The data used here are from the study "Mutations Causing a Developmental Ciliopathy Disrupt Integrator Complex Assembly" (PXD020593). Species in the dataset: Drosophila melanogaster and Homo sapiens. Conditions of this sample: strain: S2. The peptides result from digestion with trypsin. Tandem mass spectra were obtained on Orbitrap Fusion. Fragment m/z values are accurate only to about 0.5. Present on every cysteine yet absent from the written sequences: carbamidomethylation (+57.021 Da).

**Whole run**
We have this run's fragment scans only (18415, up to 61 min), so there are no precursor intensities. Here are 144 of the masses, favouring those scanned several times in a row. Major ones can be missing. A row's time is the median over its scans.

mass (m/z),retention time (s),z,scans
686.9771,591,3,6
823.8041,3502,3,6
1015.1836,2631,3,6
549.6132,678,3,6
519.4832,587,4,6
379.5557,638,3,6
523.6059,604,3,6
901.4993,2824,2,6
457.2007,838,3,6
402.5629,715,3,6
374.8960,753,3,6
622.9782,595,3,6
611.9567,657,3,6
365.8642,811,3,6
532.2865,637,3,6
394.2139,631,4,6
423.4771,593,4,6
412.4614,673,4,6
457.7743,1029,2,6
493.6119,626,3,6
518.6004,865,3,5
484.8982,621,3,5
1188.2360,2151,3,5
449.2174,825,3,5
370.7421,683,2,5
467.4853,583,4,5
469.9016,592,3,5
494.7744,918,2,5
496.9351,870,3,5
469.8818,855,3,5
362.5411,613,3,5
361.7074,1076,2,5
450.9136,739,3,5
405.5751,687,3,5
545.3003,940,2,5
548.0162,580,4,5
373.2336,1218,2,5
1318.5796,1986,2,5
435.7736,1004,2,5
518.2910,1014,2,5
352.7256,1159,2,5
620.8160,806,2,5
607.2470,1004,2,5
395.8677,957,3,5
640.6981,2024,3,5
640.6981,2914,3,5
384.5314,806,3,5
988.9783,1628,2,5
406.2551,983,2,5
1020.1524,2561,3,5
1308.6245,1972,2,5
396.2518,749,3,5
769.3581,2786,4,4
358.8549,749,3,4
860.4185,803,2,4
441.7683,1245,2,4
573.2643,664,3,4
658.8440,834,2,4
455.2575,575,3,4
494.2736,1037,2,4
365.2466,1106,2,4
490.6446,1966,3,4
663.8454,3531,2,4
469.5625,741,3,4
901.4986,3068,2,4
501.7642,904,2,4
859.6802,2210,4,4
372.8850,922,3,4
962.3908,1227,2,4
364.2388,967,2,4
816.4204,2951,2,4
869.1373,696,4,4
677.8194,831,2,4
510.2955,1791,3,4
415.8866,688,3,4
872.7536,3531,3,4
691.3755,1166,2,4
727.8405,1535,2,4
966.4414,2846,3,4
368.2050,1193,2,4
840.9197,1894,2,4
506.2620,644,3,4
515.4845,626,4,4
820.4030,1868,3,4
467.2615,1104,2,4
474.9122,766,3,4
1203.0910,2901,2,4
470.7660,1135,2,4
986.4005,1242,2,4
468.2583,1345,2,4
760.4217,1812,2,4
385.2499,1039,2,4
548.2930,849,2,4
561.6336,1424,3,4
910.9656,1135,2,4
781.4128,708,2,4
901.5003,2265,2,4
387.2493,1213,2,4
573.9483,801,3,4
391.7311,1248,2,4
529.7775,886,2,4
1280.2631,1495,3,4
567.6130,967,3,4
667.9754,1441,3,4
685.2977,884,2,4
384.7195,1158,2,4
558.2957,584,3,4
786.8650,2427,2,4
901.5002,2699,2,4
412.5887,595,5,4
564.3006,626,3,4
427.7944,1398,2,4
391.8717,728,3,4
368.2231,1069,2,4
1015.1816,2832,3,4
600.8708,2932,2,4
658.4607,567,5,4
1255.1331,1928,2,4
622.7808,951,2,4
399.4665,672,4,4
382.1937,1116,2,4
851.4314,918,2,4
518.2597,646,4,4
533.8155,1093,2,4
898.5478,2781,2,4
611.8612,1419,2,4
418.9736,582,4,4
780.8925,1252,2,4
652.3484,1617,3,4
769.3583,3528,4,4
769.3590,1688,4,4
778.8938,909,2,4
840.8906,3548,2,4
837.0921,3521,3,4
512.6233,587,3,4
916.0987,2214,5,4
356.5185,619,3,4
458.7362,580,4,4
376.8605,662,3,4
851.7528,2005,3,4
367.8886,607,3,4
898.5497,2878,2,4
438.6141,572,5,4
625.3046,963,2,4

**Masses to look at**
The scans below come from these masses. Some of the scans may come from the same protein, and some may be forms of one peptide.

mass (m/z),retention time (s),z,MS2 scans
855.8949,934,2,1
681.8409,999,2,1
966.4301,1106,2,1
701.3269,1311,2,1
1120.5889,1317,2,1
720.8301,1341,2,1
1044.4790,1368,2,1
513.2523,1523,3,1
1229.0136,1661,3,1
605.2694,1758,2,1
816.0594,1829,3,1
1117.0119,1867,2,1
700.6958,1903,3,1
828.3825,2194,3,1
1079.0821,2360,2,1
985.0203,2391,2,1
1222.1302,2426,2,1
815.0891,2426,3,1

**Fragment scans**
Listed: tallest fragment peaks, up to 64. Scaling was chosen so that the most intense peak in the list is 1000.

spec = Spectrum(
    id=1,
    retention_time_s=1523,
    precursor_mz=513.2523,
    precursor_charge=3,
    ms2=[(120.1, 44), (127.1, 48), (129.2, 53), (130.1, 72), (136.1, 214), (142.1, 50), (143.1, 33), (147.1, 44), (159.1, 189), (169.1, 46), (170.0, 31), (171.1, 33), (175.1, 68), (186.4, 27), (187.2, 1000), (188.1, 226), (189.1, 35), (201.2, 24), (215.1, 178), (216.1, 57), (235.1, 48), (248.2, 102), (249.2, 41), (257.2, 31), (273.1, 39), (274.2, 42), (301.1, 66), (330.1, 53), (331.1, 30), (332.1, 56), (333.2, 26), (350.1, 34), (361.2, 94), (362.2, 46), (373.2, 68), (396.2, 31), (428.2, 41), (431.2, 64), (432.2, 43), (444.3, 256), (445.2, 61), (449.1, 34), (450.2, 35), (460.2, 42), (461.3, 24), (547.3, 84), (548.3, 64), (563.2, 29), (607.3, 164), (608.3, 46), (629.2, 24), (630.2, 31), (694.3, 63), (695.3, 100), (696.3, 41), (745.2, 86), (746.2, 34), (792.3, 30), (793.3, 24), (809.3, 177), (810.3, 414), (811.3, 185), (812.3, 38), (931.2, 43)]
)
Peptide candidates:
#1 HYLTDDWYAVVR [99%]
Source protein: NuA4 complex subunit EAF3 homolog (MRG15, Q9Y0I1)
Assigned peaks: y1 at 175.1 | y2 at 274.2 | y3 2+ at 187.2 | y4 at 444.3 | y5 at 607.3 | b2 at 301.1 | b5 at 630.2 | b6 at 745.2 | y2-NH3 at 257.2 | a2 at 273.1 | imm Y at 136.1 | imm W at 159.1 | y4 13C at 445.2 | y5 13C at 608.3 | b6 13C at 746.2

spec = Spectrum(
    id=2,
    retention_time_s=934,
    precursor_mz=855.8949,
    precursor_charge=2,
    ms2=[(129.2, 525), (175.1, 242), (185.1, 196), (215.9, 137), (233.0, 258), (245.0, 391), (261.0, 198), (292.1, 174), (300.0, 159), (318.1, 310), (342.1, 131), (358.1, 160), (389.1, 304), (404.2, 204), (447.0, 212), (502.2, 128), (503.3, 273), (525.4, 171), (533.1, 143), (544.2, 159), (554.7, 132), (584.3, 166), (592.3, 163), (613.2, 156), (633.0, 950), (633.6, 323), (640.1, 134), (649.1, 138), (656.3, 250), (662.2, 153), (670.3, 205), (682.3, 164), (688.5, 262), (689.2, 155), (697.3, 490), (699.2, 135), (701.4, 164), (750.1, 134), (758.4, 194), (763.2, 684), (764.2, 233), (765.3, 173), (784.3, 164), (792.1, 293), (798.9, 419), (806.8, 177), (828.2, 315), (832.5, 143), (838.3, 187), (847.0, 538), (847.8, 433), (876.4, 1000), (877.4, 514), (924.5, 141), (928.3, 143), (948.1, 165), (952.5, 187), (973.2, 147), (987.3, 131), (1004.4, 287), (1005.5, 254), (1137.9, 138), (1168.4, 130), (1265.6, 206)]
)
Peptide candidates:
#1 DSDEPYKLTEEQTR [99%]
Source protein: U6 snRNA-associated Sm-like protein LSm7 (Q1EC09)
Assigned peaks: y1 at 175.1 | y3 at 404.2 | y4 at 533.1 | y5 at 662.2 | y6 at 763.2 | y7 at 876.4 | y8 at 1004.4 | y9 2+ at 584.3 | y10 2+ at 633.0 | y11 2+ at 697.3 | y13 2+ at 798.9 | b3 at 318.1 | b4 at 447.0 | b5 at 544.2 | b3-H2O at 300.0 | b6-H2O at 689.2 | precursor-H2O 2+ at 847.0 | y6 13C at 764.2 | y7 13C at 877.4

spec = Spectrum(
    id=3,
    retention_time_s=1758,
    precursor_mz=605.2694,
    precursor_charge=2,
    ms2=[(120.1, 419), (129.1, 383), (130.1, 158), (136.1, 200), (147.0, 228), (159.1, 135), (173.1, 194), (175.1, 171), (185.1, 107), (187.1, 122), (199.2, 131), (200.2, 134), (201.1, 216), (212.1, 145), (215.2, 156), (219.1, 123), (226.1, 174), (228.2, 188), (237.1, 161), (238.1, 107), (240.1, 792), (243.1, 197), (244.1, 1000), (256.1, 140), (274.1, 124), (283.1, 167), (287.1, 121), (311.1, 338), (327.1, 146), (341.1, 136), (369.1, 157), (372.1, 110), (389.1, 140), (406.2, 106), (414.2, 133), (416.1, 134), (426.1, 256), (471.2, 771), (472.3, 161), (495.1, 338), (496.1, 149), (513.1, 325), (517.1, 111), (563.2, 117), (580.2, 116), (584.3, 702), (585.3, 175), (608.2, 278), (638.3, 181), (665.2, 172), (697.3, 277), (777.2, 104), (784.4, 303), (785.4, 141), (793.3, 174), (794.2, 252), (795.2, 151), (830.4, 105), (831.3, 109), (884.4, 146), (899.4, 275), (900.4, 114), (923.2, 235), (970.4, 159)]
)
Peptide candidates:
#1 [Acetyl]-MLEEMQQMK [90%]
Source protein: DNA-directed RNA polymerase I subunit RPA2 (Polr1B, P20028)
Assigned peaks: y1 at 147.0 | y3 at 406.2 | y5 at 665.2 | y6 at 794.2 | y7 at 923.2 | b2 at 287.1 | b3 at 416.1 | y1-H2O at 129.1 | y4-NH3 or a4 at 517.1 | y6 13C at 795.2

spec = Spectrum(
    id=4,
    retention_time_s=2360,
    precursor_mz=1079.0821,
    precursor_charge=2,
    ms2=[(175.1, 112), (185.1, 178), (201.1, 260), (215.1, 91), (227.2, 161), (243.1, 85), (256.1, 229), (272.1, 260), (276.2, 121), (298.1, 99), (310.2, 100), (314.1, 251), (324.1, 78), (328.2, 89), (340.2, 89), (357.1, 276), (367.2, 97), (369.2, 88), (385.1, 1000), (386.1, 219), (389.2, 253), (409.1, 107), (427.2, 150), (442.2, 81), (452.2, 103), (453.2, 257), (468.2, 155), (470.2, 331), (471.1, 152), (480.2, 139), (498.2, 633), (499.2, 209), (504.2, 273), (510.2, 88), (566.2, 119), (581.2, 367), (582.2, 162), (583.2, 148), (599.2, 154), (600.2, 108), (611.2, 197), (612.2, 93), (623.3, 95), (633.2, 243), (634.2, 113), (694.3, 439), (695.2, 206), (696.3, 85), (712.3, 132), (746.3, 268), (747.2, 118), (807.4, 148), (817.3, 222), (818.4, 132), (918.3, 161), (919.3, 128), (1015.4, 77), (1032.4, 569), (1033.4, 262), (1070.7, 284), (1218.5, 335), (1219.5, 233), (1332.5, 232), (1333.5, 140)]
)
Peptide candidates:
#1 LAAEILTLNWNTALEDLTR [99%]
Source protein: Eukaryotic translation initiation factor 3 subunit E (eIF3e, O77410)
Assigned peaks: y1 at 175.1 | y2 at 276.2 | y3 at 389.2 | y4 at 504.2 | y5 at 633.2 | y6 at 746.3 | y7 at 817.3 | y8 at 918.3 | y9 at 1032.4 | y10 at 1218.5 | y11 at 1332.5 | b2 at 185.1 | b3 at 256.1 | b4 at 385.1 | b5 at 498.2 | b6 at 611.2 | b7 at 712.3 | y9-NH3 at 1015.4 | b4-H2O at 367.2 | b5-H2O at 480.2 | b7-H2O at 694.3 | b8-H2O at 807.4 | a4 at 357.1 | a5 at 470.2 | b4 13C at 386.1 | b5 13C at 499.2 | b6 13C at 612.2 | y5 13C at 634.2 | b7-H2O 13C at 695.2 | y6 13C at 747.2 | y7 13C at 818.4 | y9 13C at 1033.4 | y10 13C at 1219.5 | y11 13C at 1333.5

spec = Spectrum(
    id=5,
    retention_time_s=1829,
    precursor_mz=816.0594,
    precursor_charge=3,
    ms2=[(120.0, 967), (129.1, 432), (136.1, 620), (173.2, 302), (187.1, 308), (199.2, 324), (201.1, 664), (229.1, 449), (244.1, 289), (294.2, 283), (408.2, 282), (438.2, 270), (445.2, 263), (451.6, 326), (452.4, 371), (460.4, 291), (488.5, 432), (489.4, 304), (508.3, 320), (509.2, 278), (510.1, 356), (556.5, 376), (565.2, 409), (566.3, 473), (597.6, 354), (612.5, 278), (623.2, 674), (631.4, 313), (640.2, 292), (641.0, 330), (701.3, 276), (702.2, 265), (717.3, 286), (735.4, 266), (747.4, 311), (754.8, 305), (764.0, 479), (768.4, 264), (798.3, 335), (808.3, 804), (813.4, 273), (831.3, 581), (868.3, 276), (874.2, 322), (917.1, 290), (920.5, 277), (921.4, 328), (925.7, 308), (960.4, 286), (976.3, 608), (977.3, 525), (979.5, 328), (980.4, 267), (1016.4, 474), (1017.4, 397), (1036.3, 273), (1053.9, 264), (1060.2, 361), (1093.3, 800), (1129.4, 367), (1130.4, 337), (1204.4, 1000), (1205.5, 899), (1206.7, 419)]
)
Peptide candidates:
#1 THFMSNLANLIPMPDYNQSPR [90%]
Source protein: DNA-directed RNA polymerase I subunit RPA2 (Polr1B, P20028)
Assigned peaks: y4 2+ at 244.1 | y8 at 976.3 | y10 at 1204.4 | y14 2+ at 808.3 | b7 at 831.3 | b8 2+ at 451.6 | b9 at 1016.4 | b10 at 1129.4 | b10 2+ at 565.2 | imm F at 120.0 | imm Y at 136.1 | y10 13C at 1205.5

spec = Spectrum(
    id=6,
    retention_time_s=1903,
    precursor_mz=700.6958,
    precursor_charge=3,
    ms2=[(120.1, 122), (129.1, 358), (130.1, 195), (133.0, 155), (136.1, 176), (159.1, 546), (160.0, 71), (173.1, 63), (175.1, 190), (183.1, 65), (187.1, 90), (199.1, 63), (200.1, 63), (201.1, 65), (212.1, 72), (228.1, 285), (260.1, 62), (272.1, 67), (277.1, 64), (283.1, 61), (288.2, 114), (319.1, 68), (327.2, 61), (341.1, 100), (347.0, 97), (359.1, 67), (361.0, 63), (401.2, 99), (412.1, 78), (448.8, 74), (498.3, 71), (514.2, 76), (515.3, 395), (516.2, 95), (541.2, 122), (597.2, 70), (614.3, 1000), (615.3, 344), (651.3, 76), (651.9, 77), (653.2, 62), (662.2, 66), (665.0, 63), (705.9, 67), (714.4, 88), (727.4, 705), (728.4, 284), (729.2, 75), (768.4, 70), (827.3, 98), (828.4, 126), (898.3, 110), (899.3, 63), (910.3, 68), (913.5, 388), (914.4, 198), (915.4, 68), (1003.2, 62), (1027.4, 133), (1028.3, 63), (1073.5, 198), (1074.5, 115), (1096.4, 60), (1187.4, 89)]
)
Peptide candidates:
#1 LNMKPNEAECWIVNLIR [99%]
Source protein: Eukaryotic translation initiation factor 3 subunit E (eIF3e, O77410)
Assigned peaks: y1 at 175.1 | y2 at 288.2 | y3 at 401.2 | y3 2+ at 201.1 | y4 at 515.3 | y5 at 614.3 | y6 at 727.4 | y7 at 913.5 | y8 at 1073.5 | b2 at 228.1 | b3 at 359.1 | b7 at 827.3 | b8 at 898.3 | b9 at 1027.4 | b9 2+ at 514.2 | b10 at 1187.4 | y4-NH3 at 498.3 | b3-H2O at 341.1 | imm W at 159.1 | y4 13C at 516.2 | y5 13C at 615.3 | y6 13C at 728.4 | b8 13C at 899.3 | y7 13C at 914.4 | b9 13C at 1028.3 | y8 13C at 1074.5

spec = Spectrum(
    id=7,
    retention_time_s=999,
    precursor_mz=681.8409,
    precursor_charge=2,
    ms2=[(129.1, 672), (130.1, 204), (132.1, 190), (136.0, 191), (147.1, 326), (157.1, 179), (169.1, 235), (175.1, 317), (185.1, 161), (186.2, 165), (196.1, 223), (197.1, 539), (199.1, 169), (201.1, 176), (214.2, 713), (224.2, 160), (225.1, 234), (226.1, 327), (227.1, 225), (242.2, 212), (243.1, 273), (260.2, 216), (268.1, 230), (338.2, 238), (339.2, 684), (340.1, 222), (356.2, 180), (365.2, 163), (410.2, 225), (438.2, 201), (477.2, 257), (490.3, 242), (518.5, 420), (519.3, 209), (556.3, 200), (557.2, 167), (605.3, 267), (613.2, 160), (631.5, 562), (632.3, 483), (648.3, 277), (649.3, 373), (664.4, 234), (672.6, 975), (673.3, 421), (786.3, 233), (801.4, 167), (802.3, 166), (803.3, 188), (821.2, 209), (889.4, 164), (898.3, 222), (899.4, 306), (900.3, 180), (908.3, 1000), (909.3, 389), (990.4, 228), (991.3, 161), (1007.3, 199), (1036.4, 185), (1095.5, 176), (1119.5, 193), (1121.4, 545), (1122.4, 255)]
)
Peptide candidates:
#1 QINVSTDDTEIK [99%]
Source protein: SD09427p (U4-U6-60K, Q9VVI0)
Assigned peaks: y1 at 147.1 | y2 at 260.2 | y4 at 490.3 | y5 at 605.3 | y7 at 821.2 | y8 at 908.3 | y9 at 1007.3 | y10 at 1121.4 | b3 at 356.2 | y1-H2O at 129.1 | y2-NH3 at 243.1 | y7-H2O at 803.3 | y9-NH3 at 990.4 | b2-H2O at 224.2 | b2-NH3 at 225.1 | b3-H2O at 338.2 | b3-NH3 at 339.2 | b4-NH3 at 438.2 | a2 at 214.2 | b2 or y2-H2O at 242.2 | precursor-H2O 2+ at 672.6 | y8 13C at 909.3 | y9-NH3 13C at 991.3 | y10 13C at 1122.4

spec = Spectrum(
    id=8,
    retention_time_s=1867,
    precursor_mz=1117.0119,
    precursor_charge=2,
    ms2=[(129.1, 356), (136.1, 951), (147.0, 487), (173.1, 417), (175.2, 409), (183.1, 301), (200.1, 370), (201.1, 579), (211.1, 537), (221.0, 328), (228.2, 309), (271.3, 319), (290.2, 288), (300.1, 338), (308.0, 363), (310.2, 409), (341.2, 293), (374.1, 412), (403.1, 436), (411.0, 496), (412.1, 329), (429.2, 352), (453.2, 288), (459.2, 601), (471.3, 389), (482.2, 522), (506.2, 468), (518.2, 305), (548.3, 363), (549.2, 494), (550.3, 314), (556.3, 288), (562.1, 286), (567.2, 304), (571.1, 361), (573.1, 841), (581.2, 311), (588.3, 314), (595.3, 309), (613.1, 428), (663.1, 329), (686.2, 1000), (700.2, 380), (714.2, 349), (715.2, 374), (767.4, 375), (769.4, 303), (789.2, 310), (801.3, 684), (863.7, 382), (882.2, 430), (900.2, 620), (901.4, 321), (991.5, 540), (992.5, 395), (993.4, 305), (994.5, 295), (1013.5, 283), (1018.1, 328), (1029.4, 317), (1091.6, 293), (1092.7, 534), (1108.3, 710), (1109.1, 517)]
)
Peptide candidates:
#1 LSYGSPLYCYFDGEVATYK [99%]
Source protein: DNA-directed RNA polymerase I subunit RPA2 (Polr1B, P20028)
Assigned peaks: y1 at 147.0 | y2 at 310.2 | y3 at 411.0 | y4 at 482.2 | y5 at 581.2 | y7 at 767.4 | y8 at 882.2 | y9 at 1029.4 | b2 at 201.1 | y1-H2O at 129.1 | b4-H2O at 403.1 | a2 at 173.1 | a9 at 1013.5 | precursor-H2O 2+ at 1108.3 | imm Y at 136.1

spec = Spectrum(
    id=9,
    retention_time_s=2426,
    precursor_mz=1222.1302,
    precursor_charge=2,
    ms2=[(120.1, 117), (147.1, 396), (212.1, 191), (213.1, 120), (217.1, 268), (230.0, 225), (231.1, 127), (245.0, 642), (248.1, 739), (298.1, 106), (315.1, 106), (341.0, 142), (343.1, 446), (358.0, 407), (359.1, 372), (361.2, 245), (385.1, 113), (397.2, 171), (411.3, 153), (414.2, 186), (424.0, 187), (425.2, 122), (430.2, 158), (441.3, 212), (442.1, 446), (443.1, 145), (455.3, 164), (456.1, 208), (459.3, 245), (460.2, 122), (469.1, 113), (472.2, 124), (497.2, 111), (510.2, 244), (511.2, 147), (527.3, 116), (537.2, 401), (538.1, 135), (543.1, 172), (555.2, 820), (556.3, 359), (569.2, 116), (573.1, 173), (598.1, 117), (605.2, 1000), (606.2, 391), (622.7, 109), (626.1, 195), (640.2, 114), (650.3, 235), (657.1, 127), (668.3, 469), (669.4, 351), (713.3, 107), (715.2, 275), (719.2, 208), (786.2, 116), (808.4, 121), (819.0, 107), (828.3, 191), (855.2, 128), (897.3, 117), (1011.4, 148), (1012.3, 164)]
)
Peptide candidates:
#1 GTALVLICPQDGVESIANPFITQ [99%]
Source protein: U6 snRNA-associated Sm-like protein LSm7 (Q1EC09)
Assigned peaks: y1 at 147.1 | y2 at 248.1 | y3 at 361.2 | y5 at 605.2 | y6 at 719.2 | b3 at 230.0 | b4 at 343.1 | b5 at 442.1 | b6 at 555.2 | b7 at 668.3 | b8 at 828.3 | b3-H2O at 212.1 | b6-H2O at 537.2 | b7-H2O at 650.3 | a4 at 315.1 | a5 at 414.2 | a6 at 527.3 | imm F at 120.1 | b5 13C at 443.1 | b6-H2O 13C at 538.1 | b6 13C at 556.3 | y5 13C at 606.2

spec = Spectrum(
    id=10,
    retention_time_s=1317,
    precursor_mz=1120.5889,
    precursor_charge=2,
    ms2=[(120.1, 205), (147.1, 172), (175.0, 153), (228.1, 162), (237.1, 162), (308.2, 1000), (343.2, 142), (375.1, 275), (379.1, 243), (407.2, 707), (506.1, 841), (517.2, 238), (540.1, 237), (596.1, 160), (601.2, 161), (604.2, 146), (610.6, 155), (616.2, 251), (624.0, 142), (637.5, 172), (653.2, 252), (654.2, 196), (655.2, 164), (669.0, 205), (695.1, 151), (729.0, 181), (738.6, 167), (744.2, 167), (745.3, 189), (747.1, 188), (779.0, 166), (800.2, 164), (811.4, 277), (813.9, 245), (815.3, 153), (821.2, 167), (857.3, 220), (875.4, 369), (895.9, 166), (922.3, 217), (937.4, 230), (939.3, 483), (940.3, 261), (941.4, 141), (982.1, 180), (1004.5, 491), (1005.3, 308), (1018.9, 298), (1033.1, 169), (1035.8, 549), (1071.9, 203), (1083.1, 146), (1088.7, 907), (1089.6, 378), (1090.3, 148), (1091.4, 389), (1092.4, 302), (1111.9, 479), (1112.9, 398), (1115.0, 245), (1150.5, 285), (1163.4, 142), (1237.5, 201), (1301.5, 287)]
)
Peptide candidates:
#1 LGHVVM[Oxidation]GTQPLSPYQQLVEK [99%]
Source protein: Eukaryotic translation initiation factor 3 subunit E (eIF3e, O77410)
Assigned peaks: y1 at 147.1 | y3 at 375.1 | y5 at 616.2 | y6 at 744.2 | y8 at 1004.5 | y9 at 1091.4 | y11 at 1301.5 | y18 2+ at 1035.8 | b3 at 308.2 | b4 at 407.2 | b5 at 506.1 | b6 at 653.2 | b8 at 811.4 | b9 at 939.3 | b9-NH3 at 922.3 | a4 at 379.1 | precursor-H2O 2+ at 1111.9 | b9 13C at 940.3 | y8 13C at 1005.3 | y9 13C at 1092.4

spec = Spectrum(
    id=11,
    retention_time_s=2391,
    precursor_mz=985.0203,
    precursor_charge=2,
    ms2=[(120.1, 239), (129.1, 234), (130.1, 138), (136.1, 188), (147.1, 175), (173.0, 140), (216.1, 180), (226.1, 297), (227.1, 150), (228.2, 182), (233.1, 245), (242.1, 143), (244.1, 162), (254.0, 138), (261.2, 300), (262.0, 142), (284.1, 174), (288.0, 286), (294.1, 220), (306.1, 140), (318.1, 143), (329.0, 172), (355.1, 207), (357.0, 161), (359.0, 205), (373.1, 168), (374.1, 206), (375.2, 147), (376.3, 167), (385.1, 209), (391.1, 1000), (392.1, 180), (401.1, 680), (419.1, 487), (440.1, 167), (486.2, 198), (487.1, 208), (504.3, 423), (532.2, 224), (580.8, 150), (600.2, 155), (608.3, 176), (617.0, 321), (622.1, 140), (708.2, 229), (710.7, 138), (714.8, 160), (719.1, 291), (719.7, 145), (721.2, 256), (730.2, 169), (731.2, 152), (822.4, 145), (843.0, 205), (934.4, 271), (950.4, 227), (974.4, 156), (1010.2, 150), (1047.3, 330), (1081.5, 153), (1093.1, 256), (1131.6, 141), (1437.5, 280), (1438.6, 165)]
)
Peptide candidates:
#1 IFGTLPQMMEIGFIPFK [99%]
Source protein: DNA-directed RNA polymerase I subunit RPA2 (Polr1B, P20028)
Assigned peaks: y1 at 147.1 | y2 at 294.1 | y3 at 391.1 | y4 at 504.3 | y6 at 708.2 | y8 at 950.4 | y9 at 1081.5 | y12 at 1437.5 | b2 at 261.2 | b3 at 318.1 | b4 at 419.1 | b5 at 532.2 | y3-H2O at 373.1 | y3-NH3 at 374.1 | y4-H2O at 486.2 | y4-NH3 at 487.1 | b4-H2O at 401.1 | a2 at 233.1 | imm F at 120.1 | y3 13C at 392.1 | y12 13C at 1438.6

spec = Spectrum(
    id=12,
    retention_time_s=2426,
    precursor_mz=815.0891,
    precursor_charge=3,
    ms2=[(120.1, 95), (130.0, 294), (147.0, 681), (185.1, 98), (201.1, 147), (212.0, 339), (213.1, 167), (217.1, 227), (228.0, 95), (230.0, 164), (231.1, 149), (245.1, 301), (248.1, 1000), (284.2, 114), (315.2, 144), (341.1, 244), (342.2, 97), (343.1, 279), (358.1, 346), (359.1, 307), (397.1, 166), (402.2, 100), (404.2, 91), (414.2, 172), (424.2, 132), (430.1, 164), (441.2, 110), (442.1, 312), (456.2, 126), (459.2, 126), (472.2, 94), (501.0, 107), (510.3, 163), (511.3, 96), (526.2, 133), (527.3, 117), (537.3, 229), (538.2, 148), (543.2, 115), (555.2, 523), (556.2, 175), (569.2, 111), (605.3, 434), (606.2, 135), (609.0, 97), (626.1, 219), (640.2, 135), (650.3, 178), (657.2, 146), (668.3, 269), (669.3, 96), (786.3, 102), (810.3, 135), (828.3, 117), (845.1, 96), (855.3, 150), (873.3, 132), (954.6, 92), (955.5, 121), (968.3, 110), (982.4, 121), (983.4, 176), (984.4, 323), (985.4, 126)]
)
The same neutral mass as scan 9, in a different charge state and at about the same time. Recurring here: scan 9's b4, b5, b6, b7, b8, y1, y2 and y5.
Peptide candidates:
#1 GTALVLICPQDGVESIANPFITQ [90%]
Source protein: U6 snRNA-associated Sm-like protein LSm7 (Q1EC09)
Assigned peaks: y1 at 147.0 | y2 at 248.1 | y5 at 605.3 | b3 at 230.0 | b4 at 343.1 | b5 at 442.1 | b6 at 555.2 | b7 at 668.3 | b8 at 828.3 | b19 2+ at 968.3 | y1-NH3 at 130.0 | b3-H2O at 212.0 | b5-H2O at 424.2 | b6-H2O at 537.3 | b7-H2O at 650.3 | a4 at 315.2 | a5 at 414.2 | imm F at 120.1 | b6 13C at 556.2 | y5 13C at 606.2 | b7 13C at 669.3

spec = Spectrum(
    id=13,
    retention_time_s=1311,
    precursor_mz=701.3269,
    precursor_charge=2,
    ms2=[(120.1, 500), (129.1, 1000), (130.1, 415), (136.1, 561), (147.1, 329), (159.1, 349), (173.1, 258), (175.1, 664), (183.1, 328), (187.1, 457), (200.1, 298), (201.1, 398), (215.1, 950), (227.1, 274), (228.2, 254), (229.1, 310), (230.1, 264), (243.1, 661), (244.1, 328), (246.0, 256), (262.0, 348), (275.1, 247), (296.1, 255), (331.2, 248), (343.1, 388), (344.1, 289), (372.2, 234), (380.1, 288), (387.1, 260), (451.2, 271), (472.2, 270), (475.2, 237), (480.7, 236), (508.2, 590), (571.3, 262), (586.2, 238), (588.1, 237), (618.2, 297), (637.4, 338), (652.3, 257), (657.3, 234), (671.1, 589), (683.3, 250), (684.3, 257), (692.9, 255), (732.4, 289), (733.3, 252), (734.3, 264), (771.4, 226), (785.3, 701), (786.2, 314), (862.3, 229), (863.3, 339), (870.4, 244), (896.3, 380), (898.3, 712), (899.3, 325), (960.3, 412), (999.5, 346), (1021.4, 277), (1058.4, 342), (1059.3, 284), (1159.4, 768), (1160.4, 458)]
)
Peptide candidates:
#1 LETCLNYGFER [99%]
Source protein: Coatomer subunit beta' (beta'COP, O62621)
Assigned peaks: y1 at 175.1 | y3 at 451.2 | y4 at 508.2 | y5 at 671.1 | y6 at 785.3 | y7 at 898.3 | y8 at 1058.4 | y9 at 1159.4 | b2 at 243.1 | y9-H2O 2+ at 571.3 | a2 at 215.1 | imm F at 120.1 | imm Y at 136.1 | y6 13C at 786.2 | y7 13C at 899.3 | y8 13C at 1059.3 | y9 13C at 1160.4

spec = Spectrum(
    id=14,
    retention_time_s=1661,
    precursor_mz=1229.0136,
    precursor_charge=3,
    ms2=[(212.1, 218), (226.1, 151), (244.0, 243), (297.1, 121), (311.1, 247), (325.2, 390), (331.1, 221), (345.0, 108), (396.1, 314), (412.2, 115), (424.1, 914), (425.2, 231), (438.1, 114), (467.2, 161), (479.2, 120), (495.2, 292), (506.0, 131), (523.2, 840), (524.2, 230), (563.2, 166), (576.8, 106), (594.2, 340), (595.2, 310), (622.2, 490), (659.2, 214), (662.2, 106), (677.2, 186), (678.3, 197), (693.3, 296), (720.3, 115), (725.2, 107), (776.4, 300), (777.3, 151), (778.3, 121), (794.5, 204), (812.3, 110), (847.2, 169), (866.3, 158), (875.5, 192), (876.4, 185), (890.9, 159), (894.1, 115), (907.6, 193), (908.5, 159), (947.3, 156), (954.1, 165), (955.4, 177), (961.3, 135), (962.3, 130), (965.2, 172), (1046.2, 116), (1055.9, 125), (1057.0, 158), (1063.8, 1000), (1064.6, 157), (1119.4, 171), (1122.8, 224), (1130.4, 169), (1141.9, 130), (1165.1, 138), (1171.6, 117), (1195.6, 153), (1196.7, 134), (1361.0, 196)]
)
Peptide candidates:
#1 VPNLVVATVAPQLQQPPLQQHQQQQTSPVVVSPK at M+1 [85%]
Source protein: ubiquitinyl hydrolase 1 (Usp10, Q9W0L7)
Assigned peaks: y2 at 244.0 | y3 at 331.1 | y8 at 812.3 | y18 3+ at 677.2 | y19 2+ at 1063.8 | b3 at 311.1 | b4 at 424.1 | b5 at 523.2 | b6 at 622.2 | b7 at 693.3 | y2-H2O at 226.1 | b8-H2O at 776.4 | b9-H2O at 875.5 | b12-H2O at 1171.6 | a4 at 396.1 | a5 at 495.2 | b4 13C at 425.2 | b5 13C at 524.2

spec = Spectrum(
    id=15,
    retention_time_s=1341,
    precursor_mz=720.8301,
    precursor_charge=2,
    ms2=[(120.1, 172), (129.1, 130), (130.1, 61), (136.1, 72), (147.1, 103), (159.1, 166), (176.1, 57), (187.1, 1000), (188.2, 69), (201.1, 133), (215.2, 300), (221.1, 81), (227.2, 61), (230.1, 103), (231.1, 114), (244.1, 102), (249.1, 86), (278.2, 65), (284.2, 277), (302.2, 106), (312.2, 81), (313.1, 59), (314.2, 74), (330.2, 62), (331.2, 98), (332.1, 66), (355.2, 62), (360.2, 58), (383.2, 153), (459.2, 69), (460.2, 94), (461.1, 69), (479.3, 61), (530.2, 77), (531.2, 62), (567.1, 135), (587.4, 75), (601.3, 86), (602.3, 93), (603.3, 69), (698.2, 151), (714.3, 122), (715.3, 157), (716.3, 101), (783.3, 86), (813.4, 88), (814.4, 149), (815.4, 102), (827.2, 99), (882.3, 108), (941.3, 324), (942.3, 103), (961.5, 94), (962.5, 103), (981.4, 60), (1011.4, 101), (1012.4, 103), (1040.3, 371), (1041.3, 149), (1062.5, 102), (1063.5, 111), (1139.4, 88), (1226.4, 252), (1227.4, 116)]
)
Peptide candidates:
#1 TLSVVNEMCEMK [99%]
Source protein: Ribosome biogenesis protein BRX1 homolog (CG11583, Q9VZE6)
Assigned peaks: y1 at 147.1 | y2 at 278.2 | y4 at 567.1 | y5 at 698.2 | y6 at 827.2 | y7 at 941.3 | y8 at 1040.3 | y9 at 1139.4 | y10 at 1226.4 | b2 at 215.2 | b3 at 302.2 | y1-H2O at 129.1 | b3-H2O at 284.2 | b4-H2O at 383.2 | a2 at 187.1 | a7 at 715.3 | y7 13C at 942.3 | y8 13C at 1041.3 | y10 13C at 1227.4

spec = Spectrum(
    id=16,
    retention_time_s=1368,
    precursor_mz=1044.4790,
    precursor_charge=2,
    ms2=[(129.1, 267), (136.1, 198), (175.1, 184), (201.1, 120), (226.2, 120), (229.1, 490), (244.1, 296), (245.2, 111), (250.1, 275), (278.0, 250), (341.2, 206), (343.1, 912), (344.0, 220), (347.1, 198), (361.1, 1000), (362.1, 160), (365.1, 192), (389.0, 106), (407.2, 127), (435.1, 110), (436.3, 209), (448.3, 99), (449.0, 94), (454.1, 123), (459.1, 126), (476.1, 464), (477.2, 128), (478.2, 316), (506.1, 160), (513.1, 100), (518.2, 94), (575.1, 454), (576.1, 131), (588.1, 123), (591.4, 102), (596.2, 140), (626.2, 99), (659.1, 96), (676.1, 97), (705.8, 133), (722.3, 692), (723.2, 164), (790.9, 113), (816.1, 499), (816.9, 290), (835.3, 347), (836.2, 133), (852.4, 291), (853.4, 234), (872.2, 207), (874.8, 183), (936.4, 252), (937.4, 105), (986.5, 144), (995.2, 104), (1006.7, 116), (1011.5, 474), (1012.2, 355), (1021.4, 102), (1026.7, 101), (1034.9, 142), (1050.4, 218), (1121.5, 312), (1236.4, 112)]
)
Peptide candidates:
#1 VENYSTGTDANTLFVDGER [99%]
Source protein: NuA4 complex subunit EAF3 homolog (MRG15, Q9Y0I1)
Assigned peaks: y1 at 175.1 | y3 at 361.1 | y4 at 476.1 | y5 at 575.1 | y6 at 722.3 | y8 at 936.4 | y9 at 1050.4 | y10 at 1121.5 | y18 2+ at 995.2 | b2 at 229.1 | b3 at 343.1 | b4 at 506.1 | b8 at 852.4 | y4-NH3 at 459.1 | b10-NH3 at 1021.4 | a2 at 201.1 | a4 at 478.2 | y7 or b8-NH3 at 835.3 | b12-NH3 or y11 at 1236.4 | imm Y at 136.1 | y3 13C at 362.1 | y4 13C at 477.2 | y6 13C at 723.2 | y8 13C at 937.4

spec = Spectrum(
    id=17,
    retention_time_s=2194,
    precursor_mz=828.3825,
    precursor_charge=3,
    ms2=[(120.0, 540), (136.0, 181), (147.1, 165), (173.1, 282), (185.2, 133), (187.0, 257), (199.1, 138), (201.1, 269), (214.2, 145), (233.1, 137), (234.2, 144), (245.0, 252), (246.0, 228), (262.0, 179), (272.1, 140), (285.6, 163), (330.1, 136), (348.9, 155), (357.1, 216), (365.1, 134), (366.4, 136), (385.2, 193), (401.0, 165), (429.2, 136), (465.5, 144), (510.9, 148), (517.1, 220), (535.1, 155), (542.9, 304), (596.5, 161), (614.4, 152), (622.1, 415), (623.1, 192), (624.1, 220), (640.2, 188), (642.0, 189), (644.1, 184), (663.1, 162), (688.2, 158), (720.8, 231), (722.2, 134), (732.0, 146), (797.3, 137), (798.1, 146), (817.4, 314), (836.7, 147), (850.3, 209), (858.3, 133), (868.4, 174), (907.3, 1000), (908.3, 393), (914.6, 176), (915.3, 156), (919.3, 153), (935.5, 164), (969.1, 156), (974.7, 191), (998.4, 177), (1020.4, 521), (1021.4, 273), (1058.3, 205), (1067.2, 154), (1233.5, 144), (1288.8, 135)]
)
Peptide candidates:
#1 EGLEDDGVESAFNVLGEVSECVK at M+1 [90%]
Source protein: Coatomer subunit beta' (beta'COP, O62621)
Assigned peaks: y1 at 147.1 | y2 at 246.0 | y4 at 535.1 | y5 at 622.1 | y7 at 850.3 | y8 at 907.3 | y9 at 1020.4 | y9 2+ at 510.9 | y11 at 1233.5 | b2 at 187.0 | b14 2+ at 732.0 | b19 2+ at 974.7 | y4-H2O at 517.1 | b8-H2O at 797.3 | b11-H2O 2+ at 542.9 | a3 at 272.1 | a7 at 688.2 | imm F at 120.0 | y5 13C at 623.1 | y8 13C at 908.3 | y9 13C at 1021.4

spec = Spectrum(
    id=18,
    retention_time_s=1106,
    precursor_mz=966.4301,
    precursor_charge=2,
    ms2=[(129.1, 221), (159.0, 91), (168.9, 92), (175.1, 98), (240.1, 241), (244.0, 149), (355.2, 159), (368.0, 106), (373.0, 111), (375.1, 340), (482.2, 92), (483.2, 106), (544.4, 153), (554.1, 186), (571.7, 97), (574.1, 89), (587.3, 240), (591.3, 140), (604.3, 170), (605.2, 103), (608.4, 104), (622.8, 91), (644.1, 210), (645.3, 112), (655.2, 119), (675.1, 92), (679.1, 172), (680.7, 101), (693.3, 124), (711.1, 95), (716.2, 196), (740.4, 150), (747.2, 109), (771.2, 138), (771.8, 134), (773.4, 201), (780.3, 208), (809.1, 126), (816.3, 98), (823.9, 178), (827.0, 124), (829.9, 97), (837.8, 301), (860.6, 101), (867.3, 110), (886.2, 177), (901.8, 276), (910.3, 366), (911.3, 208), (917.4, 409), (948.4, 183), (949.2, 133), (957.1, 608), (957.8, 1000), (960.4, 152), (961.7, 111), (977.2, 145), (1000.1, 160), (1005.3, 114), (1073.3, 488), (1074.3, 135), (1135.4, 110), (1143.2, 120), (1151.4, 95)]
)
Peptide candidates:
#1 EQDQATWYHEGPDSLR [99%]
Source protein: SD09427p (U4-U6-60K, Q9VVI0)
Assigned peaks: y1 at 175.1 | y3 at 375.1 | y5 at 587.3 | y6 at 644.1 | y7 at 773.4 | y8 at 910.3 | y9 at 1073.3 | y11 2+ at 680.7 | y12 2+ at 716.2 | y13 2+ at 780.3 | y14 2+ at 837.8 | y15 2+ at 901.8 | b3 at 373.0 | b2-H2O at 240.1 | b4-H2O at 483.2 | b5-H2O at 554.1 | b6-H2O at 655.2 | b8-NH3 at 1005.3 | precursor-H2O 2+ at 957.1 | imm W at 159.0 | y8 13C at 911.3 | y9 13C at 1074.3

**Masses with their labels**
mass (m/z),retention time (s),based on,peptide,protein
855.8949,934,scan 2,DSDEPYKLTEEQTR,U6 snRNA-associated Sm-like protein LSm7 (Q1EC09)
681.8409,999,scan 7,QINVSTDDTEIK,U4-U6-60K
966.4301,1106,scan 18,EQDQATWYHEGPDSLR,U4-U6-60K
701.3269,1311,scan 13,LETCLNYGFER,beta'COP
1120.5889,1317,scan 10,LGHVVM[Oxidation]GTQPLSPYQQLVEK,eIF3e
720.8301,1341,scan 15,TLSVVNEMCEMK,CG11583
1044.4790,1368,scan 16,VENYSTGTDANTLFVDGER,MRG15
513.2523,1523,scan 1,HYLTDDWYAVVR,MRG15
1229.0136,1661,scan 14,VPNLVVATVAPQLQQPPLQQHQQQQTSPVVVSPK at M+1,Usp10
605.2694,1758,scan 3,[Acetyl]-MLEEMQQMK,Polr1B
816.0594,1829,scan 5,THFMSNLANLIPMPDYNQSPR,Polr1B
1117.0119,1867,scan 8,LSYGSPLYCYFDGEVATYK,Polr1B
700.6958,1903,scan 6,LNMKPNEAECWIVNLIR,eIF3e
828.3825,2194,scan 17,EGLEDDGVESAFNVLGEVSECVK at M+1,beta'COP
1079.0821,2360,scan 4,LAAEILTLNWNTALEDLTR,eIF3e
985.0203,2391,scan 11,IFGTLPQMMEIGFIPFK,Polr1B
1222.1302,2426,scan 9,GTALVLICPQDGVESIANPFITQ,U6 snRNA-associated Sm-like protein LSm7 (Q1EC09)
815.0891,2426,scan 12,GTALVLICPQDGVESIANPFITQ,U6 snRNA-associated Sm-like protein LSm7 (Q1EC09)

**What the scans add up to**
- Scans 1 and 16: 2 peptides of NuA4 complex subunit EAF3 homolog (MRG15, Q9Y0I1). These scans cover residues 9-27 and 266-277 of its 424 residues.
- Scans 2, 9 and 12: 2 peptides of U6 snRNA-associated Sm-like protein LSm7 (Q1EC09). These scans cover residues 243-256 and 265-287 of its 287 residues.
- Scans 3, 5, 8 and 11: 4 peptides of DNA-directed RNA polymerase I subunit RPA2 (Polr1B, P20028). These scans cover residues 1-9, 584-600, 662-682 and 811-829 of its 1129 residues.
- Scans 4, 6 and 10: 3 peptides of Eukaryotic translation initiation factor 3 subunit E (eIF3e, O77410). These scans cover residues 171-189, 354-370 and 382-401 of its 435 residues.
- Scans 7 and 18: 2 peptides of SD09427p (U4-U6-60K, Q9VVI0). These scans cover residues 127-138 and 190-205 of its 553 residues.
- Scans 13 and 17: 2 peptides of Coatomer subunit beta' (beta'COP, O62621). These scans cover residues 263-273 and 505-527 of its 914 residues.